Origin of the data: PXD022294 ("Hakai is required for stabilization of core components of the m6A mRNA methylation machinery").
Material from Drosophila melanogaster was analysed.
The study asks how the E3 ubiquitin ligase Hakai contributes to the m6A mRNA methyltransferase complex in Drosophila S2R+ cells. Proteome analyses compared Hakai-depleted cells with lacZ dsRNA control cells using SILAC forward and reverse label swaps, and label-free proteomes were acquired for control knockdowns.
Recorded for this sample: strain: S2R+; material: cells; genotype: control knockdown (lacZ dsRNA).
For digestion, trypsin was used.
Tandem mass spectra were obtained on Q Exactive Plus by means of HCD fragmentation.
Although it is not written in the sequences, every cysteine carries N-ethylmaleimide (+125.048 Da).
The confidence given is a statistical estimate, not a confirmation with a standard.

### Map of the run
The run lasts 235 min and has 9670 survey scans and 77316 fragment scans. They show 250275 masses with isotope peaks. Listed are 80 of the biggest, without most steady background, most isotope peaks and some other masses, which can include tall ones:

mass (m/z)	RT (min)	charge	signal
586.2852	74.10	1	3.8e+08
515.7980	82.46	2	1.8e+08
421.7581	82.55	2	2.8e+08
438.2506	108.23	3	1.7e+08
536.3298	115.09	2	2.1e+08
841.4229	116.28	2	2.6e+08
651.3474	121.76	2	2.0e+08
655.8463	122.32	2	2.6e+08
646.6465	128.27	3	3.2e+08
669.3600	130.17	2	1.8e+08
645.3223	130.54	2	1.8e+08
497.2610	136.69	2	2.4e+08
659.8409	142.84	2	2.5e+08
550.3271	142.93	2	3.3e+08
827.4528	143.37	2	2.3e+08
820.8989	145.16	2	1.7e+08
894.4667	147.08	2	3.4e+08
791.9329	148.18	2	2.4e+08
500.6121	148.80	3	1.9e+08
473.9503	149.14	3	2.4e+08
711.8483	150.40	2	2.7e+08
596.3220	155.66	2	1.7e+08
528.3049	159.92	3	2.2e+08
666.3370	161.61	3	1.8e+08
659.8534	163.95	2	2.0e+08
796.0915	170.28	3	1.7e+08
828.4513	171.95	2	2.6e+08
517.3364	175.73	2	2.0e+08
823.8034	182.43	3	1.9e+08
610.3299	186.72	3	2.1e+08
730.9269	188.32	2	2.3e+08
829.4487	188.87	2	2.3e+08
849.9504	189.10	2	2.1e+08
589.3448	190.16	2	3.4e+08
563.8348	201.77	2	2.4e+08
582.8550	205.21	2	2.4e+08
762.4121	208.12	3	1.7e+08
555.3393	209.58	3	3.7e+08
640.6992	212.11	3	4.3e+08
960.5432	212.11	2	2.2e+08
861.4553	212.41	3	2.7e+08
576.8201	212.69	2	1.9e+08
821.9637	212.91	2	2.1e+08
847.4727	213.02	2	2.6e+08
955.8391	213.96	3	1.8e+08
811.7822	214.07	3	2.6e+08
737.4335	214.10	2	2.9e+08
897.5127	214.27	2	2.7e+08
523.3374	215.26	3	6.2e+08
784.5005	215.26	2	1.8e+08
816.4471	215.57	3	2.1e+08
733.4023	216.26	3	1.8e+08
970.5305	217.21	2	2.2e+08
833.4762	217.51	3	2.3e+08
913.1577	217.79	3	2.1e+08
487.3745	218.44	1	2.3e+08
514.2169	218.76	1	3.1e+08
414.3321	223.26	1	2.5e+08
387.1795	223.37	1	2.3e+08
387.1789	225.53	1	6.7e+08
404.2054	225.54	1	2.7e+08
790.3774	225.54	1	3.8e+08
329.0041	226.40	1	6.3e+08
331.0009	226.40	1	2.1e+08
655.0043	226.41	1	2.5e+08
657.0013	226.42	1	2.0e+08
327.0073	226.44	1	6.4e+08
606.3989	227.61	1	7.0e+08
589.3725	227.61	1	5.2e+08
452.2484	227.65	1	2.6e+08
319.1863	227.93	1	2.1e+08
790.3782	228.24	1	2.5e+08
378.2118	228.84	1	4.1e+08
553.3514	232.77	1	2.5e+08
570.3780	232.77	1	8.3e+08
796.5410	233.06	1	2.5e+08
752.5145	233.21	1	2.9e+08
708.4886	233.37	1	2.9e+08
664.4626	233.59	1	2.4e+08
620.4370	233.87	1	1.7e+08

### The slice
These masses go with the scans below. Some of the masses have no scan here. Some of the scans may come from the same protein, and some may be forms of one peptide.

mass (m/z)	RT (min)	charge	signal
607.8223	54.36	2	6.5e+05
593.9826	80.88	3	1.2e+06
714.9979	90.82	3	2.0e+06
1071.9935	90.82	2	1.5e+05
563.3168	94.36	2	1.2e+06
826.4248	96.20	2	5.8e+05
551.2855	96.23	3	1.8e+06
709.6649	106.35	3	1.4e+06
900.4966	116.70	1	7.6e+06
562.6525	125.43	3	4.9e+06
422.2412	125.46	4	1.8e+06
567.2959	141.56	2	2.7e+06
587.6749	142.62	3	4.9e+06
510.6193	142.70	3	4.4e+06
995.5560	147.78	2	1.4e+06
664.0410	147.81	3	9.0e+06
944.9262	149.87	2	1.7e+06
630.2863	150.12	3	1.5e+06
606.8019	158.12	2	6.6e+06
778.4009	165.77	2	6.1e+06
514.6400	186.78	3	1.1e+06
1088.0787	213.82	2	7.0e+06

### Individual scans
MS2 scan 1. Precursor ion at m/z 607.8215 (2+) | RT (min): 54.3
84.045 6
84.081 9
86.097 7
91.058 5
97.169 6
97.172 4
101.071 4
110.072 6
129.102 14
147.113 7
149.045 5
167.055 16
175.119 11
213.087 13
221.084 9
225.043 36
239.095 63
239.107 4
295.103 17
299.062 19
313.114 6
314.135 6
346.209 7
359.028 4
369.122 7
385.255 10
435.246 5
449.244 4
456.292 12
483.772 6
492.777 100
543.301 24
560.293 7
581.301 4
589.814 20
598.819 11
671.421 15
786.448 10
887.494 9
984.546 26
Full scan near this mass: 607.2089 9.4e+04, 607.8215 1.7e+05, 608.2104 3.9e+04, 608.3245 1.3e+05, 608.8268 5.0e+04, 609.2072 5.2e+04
Explained peaks: 175.119 y1 +R | 385.255 y3 +PL | 456.292 y4 +A | 671.421 y6 +SK | 786.448 y7 +D | 887.494 y8 +T | 984.546 y9 +P | 492.777 y9^2+ | 543.301 y10^2+ +T | 435.246 y8-18^2+ | 483.772 y9-18^2+ | 213.087 b2-18 | 598.819 prec-18^2+ | 314.135 internal-PTD | 84.081 immonium K-17 | 86.097 immonium L/I
Possible peptides: {"[+42.0106]-STPTDSKAPLR": 0.99}
Protein: DNA-directed RNA polymerase II subunit RPB1 (Polr2A, P04052)

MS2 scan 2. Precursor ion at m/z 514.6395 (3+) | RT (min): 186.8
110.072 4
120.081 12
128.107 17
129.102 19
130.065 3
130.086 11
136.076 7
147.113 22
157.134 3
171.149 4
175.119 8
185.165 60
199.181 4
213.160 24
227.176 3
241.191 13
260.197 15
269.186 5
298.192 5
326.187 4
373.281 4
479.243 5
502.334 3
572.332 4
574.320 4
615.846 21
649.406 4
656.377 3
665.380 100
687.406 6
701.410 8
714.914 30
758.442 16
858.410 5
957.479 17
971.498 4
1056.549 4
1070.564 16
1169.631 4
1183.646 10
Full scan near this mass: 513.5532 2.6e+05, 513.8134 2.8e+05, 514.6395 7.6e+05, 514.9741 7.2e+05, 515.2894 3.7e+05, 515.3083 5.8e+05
Explained peaks: 147.113 y1 +K | 260.197 y2 +L | 373.281 y3 +I | 572.332 y9^2+ | 615.846 y10^2+ +S | 665.380 y11^2+ +V | 714.914 y12^2+ +V | 213.160 b2 +IV | 1169.631 b10 | 129.102 y1-18 | 130.086 y1-17 | 656.377 y11-18^2+ | 185.165 a2 | 199.181 internal-IL-28 | 227.176 internal-IL
Possible peptides: {"IVVSAERVWEILK": 0.99}
Protein: DNA-directed RNA polymerase II subunit RPB1 (Polr2A, P04052)

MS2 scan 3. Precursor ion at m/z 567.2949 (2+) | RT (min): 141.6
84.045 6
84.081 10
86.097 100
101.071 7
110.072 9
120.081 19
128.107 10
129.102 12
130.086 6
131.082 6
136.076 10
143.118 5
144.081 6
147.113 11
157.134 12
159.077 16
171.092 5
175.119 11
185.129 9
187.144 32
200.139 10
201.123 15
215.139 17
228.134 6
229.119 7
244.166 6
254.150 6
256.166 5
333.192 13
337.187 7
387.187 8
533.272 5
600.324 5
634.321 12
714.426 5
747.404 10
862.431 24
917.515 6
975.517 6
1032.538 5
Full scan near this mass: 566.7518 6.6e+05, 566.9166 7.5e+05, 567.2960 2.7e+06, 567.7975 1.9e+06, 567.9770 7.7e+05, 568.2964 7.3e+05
Explained peaks: 147.113 y1 +K | 333.192 y2 +W | 533.272 y4 +AE | 634.321 y5 +T | 747.404 y6 +L | 862.431 y7 +D | 975.517 y8 +L | 1032.538 y9 +G | 159.077 b2 +TG | 387.187 b4 +LD | 129.102 y1-18 | 130.086 y1-17 | 254.150 b3-18 | 131.082 a2 | 244.166 a3 | 187.144 internal-LT-28 | 201.123 internal-LD-28 | 215.139 internal-LT | 229.119 internal-LD | 84.045 immonium E-18 | 84.081 immonium K-17 | 86.097 immonium L/I
Possible peptides: {"TGLDLTAEWK": 0.99}
Protein: DNA-directed RNA polymerase II subunit RPB1 (Polr2A, P04052)

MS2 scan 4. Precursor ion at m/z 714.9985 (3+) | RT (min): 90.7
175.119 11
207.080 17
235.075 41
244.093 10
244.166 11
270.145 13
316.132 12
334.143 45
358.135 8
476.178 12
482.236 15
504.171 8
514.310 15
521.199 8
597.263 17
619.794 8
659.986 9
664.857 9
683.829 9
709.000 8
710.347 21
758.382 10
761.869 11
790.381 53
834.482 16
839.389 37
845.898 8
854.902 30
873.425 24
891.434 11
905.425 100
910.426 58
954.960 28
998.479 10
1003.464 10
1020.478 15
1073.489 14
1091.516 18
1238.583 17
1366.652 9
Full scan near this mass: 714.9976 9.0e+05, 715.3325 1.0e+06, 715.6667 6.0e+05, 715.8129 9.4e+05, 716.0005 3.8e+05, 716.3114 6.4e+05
Explained peaks: 244.166 y2 +PK | 514.310 y5 +GGR | 790.381 y7 +M[+15.9949]E | 891.434 y8 +T | 1020.478 y9 +E | 1091.516 y10 +A | 1238.583 y11 +F | 619.794 y11^2+ | 1366.652 y12 +Q | 683.829 y12^2+ | 761.869 y14^2+ +GV | 854.902 y16^2+ +EG | 905.425 y17^2+ +T | 954.960 y18^2+ +V | 998.479 y19^2+ +S | 235.075 b2 +M[+15.9949]S | 334.143 b3 +V | 873.425 y8-18 | 845.898 y16-18^2+ | 270.145 b3-64 | 316.132 b3-18 | 207.080 a2 | 709.000 prec-18^3+ | 244.093 internal-EGG
Possible peptides: {"M[+15.9949]SVTEGGVQFAETM[+15.9949]EGGRPK": 0.99}
Protein: DNA-directed RNA polymerase II subunit RPB1 (Polr2A, P04052)

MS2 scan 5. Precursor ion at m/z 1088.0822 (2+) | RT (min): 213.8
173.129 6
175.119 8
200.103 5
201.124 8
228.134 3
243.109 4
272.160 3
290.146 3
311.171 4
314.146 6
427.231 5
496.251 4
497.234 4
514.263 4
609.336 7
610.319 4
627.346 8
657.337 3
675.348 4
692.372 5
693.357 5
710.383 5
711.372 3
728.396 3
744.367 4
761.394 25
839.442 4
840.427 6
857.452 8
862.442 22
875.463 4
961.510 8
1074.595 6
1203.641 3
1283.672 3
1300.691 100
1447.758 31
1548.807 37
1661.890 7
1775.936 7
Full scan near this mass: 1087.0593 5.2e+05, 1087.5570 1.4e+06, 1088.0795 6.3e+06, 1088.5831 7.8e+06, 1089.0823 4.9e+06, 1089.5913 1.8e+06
Explained peaks: 175.119 y1 +R | 290.146 y2 +D | 761.394 y6 | 862.442 y7 +T | 961.510 y8 +V | 1074.595 y9 +L | 1203.641 y10 +E | 1300.691 y11 +P | 1447.758 y12 +F | 1548.807 y13 +T | 1661.890 y14 +L | 1775.936 y15 +N | 201.124 b2 +SI | 272.160 b3 +A | 514.263 b5 +QN | 627.346 b6 +L | 728.396 b7 +T | 875.463 b8 +F | 744.367 y6-17 | 1283.672 y11-17 | 496.251 b5-18 | 497.234 b5-17 | 609.336 b6-18 | 610.319 b6-17 | 710.383 b7-18 | 711.372 b7-17 | 857.452 b8-18 | 173.129 a2 | 200.103 internal-AQ | 228.134 internal-NL | 243.109 internal-QN | 314.146 internal-AQN | 427.231 internal-IAQN
Possible peptides: {"SIAQNLTFPELVTPFNIDR": 0.90}
Protein: DNA-directed RNA polymerase II subunit RPB1 (Polr2A, P04052)

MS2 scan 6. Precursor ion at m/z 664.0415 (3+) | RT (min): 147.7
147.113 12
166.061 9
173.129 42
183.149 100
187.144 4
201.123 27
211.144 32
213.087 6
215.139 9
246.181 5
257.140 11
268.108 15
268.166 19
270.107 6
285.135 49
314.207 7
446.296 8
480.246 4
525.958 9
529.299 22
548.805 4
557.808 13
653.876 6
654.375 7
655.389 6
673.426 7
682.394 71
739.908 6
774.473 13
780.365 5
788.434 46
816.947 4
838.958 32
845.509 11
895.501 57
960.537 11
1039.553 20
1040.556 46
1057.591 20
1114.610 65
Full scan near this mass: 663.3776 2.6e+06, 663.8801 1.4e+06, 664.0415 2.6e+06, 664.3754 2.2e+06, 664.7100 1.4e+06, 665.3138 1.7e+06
Explained peaks: 655.389 y6 | 682.394 y12^2+ | 739.908 y13^2+ +D | 788.434 y14^2+ +P | 838.958 y15^2+ +T | 895.501 y16^2+ +I | 201.123 b2 +TV | 314.207 b3 +I | 173.129 a2
Possible peptides: {"TVITPDPNLRIDQVGVPR": 0.90}
Protein: DNA-directed RNA polymerase II subunit RPB1 (Polr2A, P04052)

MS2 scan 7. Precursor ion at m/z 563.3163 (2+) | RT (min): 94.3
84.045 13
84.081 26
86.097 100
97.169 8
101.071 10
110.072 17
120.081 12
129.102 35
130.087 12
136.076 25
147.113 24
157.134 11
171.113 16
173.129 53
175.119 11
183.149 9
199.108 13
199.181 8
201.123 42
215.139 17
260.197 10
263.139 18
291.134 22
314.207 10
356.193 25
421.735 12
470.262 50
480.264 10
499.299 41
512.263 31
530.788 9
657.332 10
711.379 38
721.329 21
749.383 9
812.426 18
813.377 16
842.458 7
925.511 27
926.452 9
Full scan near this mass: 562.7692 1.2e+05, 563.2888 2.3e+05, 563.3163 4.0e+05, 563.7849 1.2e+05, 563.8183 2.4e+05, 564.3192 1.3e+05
Compared with scan 6, the neutral mass is about 864.48 Da lighter. Shared peaks include scan 6's b2 and b3. Moved by the same mass, divided by the ion's charge: that scan's y14^2+ to 356.193 (y6^2+ here).
Explained peaks: 175.119 y1 +R | 499.299 y4 +PNL | 711.379 y6 +PD | 356.193 y6^2+ | 812.426 y7 +T | 925.511 y8 +I | 201.123 b2 +TV | 314.207 b3 +I | 173.129 a2 | 171.113 internal-TP-28 | 199.108 internal-TP | 215.139 internal-IT | 86.097 immonium L/I
Possible peptides: {"TVITPDPNLR": 0.99}
Protein: DNA-directed RNA polymerase II subunit RPB1 (Polr2A, P04052)

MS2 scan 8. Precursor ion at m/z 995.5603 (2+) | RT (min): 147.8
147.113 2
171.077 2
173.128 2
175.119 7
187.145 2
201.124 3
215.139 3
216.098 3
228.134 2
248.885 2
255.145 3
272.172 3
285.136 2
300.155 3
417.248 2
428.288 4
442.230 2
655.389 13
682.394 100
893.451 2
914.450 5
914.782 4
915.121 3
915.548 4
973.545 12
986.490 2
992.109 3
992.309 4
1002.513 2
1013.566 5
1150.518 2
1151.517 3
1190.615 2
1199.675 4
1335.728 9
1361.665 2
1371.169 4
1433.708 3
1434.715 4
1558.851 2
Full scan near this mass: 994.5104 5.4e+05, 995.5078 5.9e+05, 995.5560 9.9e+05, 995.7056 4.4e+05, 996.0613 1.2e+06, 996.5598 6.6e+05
Same neutral mass as scan 6, at another charge and at about the same time. Shared peaks include that scan's b2, y6 and y12^2+.
Explained peaks: 175.119 y1 +R | 272.172 y2 +P | 655.389 y6 | 682.394 y12^2+ | 201.124 b2 +TV | 1335.728 b12 | 255.145 y2-17 | 173.128 a2 | 187.145 internal-IT-28 | 215.139 internal-IT | 228.134 internal-NL
Possible peptides: {"TVITPDPNLRIDQVGVPR": 0.90}
Protein: DNA-directed RNA polymerase II subunit RPB1 (Polr2A, P04052)

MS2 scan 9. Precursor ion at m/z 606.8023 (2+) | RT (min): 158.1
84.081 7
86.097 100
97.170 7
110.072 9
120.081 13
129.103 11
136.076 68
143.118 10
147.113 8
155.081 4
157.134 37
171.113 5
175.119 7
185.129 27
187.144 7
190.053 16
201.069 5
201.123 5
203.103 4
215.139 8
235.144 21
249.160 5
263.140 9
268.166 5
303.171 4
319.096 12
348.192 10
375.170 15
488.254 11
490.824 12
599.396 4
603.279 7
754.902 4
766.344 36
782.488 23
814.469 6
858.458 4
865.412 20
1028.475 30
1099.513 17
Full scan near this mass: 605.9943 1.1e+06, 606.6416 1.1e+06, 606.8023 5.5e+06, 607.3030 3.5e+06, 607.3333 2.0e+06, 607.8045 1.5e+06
Explained peaks: 147.113 y1 +K | 375.170 y2 +C | 488.254 y3 +L | 603.279 y4 +D | 766.344 y5 +Y | 865.412 y6 +V | 1028.475 y7 +Y | 1099.513 y8 +A | 185.129 b2 +LA | 348.192 b3 +Y | 129.103 y1-18 | 157.134 a2 | 235.144 internal-YV-28 | 263.140 internal-YV | 84.081 immonium K-17 | 86.097 immonium L/I | 136.076 immonium Y
Possible peptides: {"LAYVYDLCK": 0.99}
Protein: DNA-directed RNA polymerase II subunit RPB1 (Polr2A, P04052)

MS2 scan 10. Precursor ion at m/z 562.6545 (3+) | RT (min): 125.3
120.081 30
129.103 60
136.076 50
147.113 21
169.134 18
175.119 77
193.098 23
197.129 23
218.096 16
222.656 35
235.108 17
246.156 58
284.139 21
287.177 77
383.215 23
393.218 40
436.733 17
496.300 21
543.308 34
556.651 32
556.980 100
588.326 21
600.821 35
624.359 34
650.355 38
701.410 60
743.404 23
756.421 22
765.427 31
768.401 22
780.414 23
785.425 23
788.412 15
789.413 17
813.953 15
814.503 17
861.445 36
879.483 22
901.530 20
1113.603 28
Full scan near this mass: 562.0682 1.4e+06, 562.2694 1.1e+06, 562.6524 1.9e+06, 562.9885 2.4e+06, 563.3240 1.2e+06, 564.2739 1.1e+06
Explained peaks: 175.119 y1 +R | 222.656 y3^2+ +IR | 287.177 y4^2+ +E | 785.425 y6 +PD | 393.218 y6^2+ | 436.733 y7^2+ +S | 765.427 y13^2+ | 588.326 b5 | 701.410 b6 +I | 901.530 b8 +LS | 1113.603 b10 +PD | 756.421 b13^2+ +EIR | 768.401 y6-17 | 556.651 prec-18^3+ | 556.980 prec-17^3+ | 120.081 immonium F
Possible peptides: {"RVQFGILSPDEIRR": 0.99}
Protein: DNA-directed RNA polymerase II subunit RPB1 (Polr2A, P04052)

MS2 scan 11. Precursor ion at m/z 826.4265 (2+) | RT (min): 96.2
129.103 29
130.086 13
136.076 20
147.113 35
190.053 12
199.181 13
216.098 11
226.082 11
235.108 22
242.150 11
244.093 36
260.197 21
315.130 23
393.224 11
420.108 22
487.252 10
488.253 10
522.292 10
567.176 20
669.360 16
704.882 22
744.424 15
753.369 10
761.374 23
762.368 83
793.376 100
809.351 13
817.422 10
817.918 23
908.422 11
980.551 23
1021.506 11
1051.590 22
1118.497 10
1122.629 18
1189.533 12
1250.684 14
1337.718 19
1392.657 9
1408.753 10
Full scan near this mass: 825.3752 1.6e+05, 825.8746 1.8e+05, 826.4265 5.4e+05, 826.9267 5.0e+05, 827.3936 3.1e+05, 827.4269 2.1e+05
Explained peaks: 147.113 y1 +K | 260.197 y2 +I | 744.424 y6 | 980.551 y8 +HV | 1051.590 y9 +A | 1122.629 y10 +A | 1250.684 y12 +GA | 1337.718 y13 +S | 669.360 y13^2+ | 1408.753 y14 +A | 704.882 y14^2+ | 244.093 b2 +NE | 315.130 b3 +A | 809.351 b9 | 908.422 b10 +V | 1021.506 b11 +I | 1392.657 b14 +QEN | 753.369 b15^2+ +I | 129.103 y1-18 | 130.086 y1-17 | 226.082 b2-18 | 216.098 a2 | 817.422 prec-18^2+ | 817.918 prec-17^2+ | 242.150 internal-IQ
Possible peptides: {"NEASGAAAHVIQENIK": 0.99}
Protein: DNA-directed RNA polymerase II subunit RPB1 (Polr2A, P04052)

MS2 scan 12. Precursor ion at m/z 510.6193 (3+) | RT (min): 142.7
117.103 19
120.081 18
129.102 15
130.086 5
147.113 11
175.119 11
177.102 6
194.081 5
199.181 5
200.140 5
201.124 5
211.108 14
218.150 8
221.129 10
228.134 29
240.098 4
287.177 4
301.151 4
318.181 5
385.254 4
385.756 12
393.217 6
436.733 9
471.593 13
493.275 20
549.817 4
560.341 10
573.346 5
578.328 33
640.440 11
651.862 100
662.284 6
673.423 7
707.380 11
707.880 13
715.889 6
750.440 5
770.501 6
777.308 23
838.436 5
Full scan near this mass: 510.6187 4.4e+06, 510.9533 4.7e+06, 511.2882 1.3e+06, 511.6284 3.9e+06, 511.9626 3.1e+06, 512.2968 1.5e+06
Compared with scan 10, this peptide measures about 156.11 Da lighter. Shared peaks include that scan's y1, y4^2+, y6^2+ and y7^2+.
Explained peaks: 175.119 y1 +R | 573.346 y4 +EIR | 287.177 y4^2+ | 393.217 y6^2+ +PD | 436.733 y7^2+ +S | 493.275 y8^2+ +L | 549.817 y9^2+ +I | 578.328 y10^2+ +G | 651.862 y11^2+ +F | 715.889 y12^2+ +Q | 228.134 b2 +VQ | 707.380 y12-17^2+ | 211.108 b2-17 | 200.140 a2 | 201.124 internal-LS | 318.181 internal-FGI | 120.081 immonium F | 707.880 y12-17^2+ 13C
Possible peptides: {"VQFGILSPDEIRR": 0.99}
Protein: DNA-directed RNA polymerase II subunit RPB1 (Polr2A, P04052)

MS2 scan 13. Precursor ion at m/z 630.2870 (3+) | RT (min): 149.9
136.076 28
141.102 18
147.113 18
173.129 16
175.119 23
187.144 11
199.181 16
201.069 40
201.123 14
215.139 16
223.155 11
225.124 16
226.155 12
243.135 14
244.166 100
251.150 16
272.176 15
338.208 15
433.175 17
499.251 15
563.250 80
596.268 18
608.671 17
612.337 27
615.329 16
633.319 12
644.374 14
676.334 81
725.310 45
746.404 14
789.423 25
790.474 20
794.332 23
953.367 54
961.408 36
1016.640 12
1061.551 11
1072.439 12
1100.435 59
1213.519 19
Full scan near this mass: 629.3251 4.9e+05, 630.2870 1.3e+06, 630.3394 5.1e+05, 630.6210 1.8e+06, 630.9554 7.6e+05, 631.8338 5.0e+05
Explained peaks: 147.113 y1 +K | 244.166 y2 +P | 563.250 y5 +GM[+15.9949]D | 676.334 y6 +L | 789.423 y7 +I | 251.150 b2 +HI | 596.268 b5 +TDE | 725.310 b6 +E | 953.367 b7 +C | 1100.435 b8 +F | 1213.519 b9 +I | 226.155 y2-18 | 499.251 y5-64 | 612.337 y6-64 | 223.155 a2 | 1072.439 a8 | 187.144 internal-IT-28 | 215.139 internal-IT | 433.175 internal-LGM[+15.9949]D
Possible peptides: {"HITDEECFILGM[+15.9949]DPK": 0.99}
Protein: DNA-directed RNA polymerase II subunit RPB1 (Polr2A, P04052)

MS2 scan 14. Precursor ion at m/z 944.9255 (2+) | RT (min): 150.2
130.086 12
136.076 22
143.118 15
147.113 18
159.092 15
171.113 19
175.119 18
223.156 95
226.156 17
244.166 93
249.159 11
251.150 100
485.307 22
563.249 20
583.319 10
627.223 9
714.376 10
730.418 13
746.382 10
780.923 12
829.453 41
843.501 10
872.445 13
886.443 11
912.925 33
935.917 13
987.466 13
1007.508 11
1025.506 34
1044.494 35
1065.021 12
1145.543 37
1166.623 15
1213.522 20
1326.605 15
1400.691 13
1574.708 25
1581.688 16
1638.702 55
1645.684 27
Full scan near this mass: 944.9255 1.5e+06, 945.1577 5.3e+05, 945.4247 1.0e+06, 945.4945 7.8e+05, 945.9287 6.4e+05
Same neutral mass as scan 13, at another charge and at about the same time. Recurring here: that scan's b2, b9, y1, y2 and y5.
Explained peaks: 147.113 y1 +K | 244.166 y2 +P | 563.249 y5 +GM[+15.9949]D | 1638.702 y13 | 251.150 b2 +HI | 1213.522 b9 | 1326.605 b10 +L | 1645.684 b13 +GM[+15.9949]D | 130.086 y1-17 | 226.156 y2-18 | 1574.708 y13-64 | 1581.688 b13-64 | 223.156 a2 | 912.925 prec-64^2+ | 935.917 prec-18^2+ | 143.118 internal-LG-28 | 171.113 internal-LG
Possible peptides: {"HITDEECFILGM[+15.9949]DPK": 0.90}
Protein: DNA-directed RNA polymerase II subunit RPB1 (Polr2A, P04052)

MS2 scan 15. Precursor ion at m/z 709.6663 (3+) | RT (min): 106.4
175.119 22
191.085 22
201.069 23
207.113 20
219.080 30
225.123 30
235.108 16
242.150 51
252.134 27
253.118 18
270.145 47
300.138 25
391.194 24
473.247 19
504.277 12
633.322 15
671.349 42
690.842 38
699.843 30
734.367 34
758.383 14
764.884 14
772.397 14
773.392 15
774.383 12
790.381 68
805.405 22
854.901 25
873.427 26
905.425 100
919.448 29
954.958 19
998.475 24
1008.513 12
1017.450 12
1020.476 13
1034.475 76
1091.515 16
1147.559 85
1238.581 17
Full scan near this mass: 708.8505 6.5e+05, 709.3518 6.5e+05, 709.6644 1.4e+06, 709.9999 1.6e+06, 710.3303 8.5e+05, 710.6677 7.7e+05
Against scan 4, the neutral mass is about 16.00 Da lighter. Recurring here: that scan's y7, y9, y10, y11, y16^2+, y17^2+, y18^2+ and y19^2+. Shifted by that mass: scan 4's b2 to 219.080.
Explained peaks: 790.381 y7 | 1020.476 y9 +ET | 1091.515 y10 +A | 1238.581 y11 +F | 854.901 y16^2+ | 905.425 y17^2+ +T | 954.958 y18^2+ +V | 998.475 y19^2+ +S | 219.080 b2 +MS | 873.427 y8-18 | 201.069 b2-18 | 300.138 b3-18 | 191.085 a2
Possible peptides: {"MSVTEGGVQFAETM[+15.9949]EGGRPK": 0.90}
Protein: DNA-directed RNA polymerase II subunit RPB1 (Polr2A, P04052)

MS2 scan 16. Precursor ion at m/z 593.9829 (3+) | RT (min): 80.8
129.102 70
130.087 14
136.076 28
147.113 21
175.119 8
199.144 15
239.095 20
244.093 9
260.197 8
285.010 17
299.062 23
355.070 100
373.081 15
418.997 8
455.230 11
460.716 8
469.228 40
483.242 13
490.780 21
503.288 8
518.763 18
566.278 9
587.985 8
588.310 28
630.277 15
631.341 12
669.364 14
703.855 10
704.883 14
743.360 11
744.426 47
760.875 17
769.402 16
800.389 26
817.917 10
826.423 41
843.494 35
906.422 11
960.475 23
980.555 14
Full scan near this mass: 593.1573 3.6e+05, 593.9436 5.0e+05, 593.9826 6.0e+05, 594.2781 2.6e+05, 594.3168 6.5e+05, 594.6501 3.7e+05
Compared with scan 11, this peptide measures about 128.09 Da heavier. The peaks in common include that scan's y1, y2, y6, y8, y13^2+ and y14^2+.
Explained peaks: 147.113 y1 +K | 260.197 y2 +I | 503.288 y4 +EN | 631.341 y5 +Q | 744.426 y6 +I | 843.494 y7 +V | 980.555 y8 +H | 490.780 y8^2+ | 669.364 y13^2+ | 704.883 y14^2+ +A | 769.402 y15^2+ +E | 826.423 y16^2+ +N | 800.389 b9 | 469.228 b10^2+ +H | 518.763 b11^2+ +V | 703.855 b14^2+ +IQE | 760.875 b15^2+ +N | 129.102 y1-18 | 130.087 y1-17 | 817.917 y16-17^2+ | 460.716 b10-17^2+ | 587.985 prec-18^3+ | 588.310 prec-17^3+ | 244.093 internal-NE
Possible peptides: {"KNEASGAAAHVIQENIK": 0.99}
Protein: DNA-directed RNA polymerase II subunit RPB1 (Polr2A, P04052)

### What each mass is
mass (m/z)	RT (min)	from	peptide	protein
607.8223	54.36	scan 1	[+42.0106]-STPTDSKAPLR	Polr2A
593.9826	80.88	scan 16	KNEASGAAAHVIQENIK	Polr2A
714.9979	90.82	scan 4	M[+15.9949]SVTEGGVQFAETM[+15.9949]EGGRPK	Polr2A
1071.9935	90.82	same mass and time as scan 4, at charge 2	M[+15.9949]SVTEGGVQFAETM[+15.9949]EGGRPK	Polr2A
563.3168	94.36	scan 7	TVITPDPNLR	Polr2A
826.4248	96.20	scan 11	NEASGAAAHVIQENIK	Polr2A
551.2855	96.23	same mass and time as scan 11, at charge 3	NEASGAAAHVIQENIK	Polr2A
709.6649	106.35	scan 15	MSVTEGGVQFAETM[+15.9949]EGGRPK	Polr2A
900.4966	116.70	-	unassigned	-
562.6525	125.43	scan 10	RVQFGILSPDEIRR	Polr2A
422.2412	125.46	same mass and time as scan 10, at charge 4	RVQFGILSPDEIRR	Polr2A
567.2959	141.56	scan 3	TGLDLTAEWK	Polr2A
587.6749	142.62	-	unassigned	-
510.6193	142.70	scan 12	VQFGILSPDEIRR	Polr2A
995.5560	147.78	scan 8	TVITPDPNLRIDQVGVPR	Polr2A
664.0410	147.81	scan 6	TVITPDPNLRIDQVGVPR	Polr2A
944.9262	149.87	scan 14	HITDEECFILGM[+15.9949]DPK	Polr2A
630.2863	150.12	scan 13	HITDEECFILGM[+15.9949]DPK	Polr2A
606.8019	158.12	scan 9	LAYVYDLCK	Polr2A
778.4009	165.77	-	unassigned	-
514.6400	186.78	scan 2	IVVSAERVWEILK	Polr2A
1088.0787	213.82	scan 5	SIAQNLTFPELVTPFNIDR	Polr2A

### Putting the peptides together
- Scans 1, 2, 3, 4, 5, 6, 7, 8, 9, 10, 11, 12, 13, 14, 15 and 16: 13 peptides of DNA-directed RNA polymerase II subunit RPB1 (Polr2A, P04052). These scans cover residues 2-12, 16-49, 137-145, 186-195, 206-233, 284-300 and 357-393 of its 1887 residues.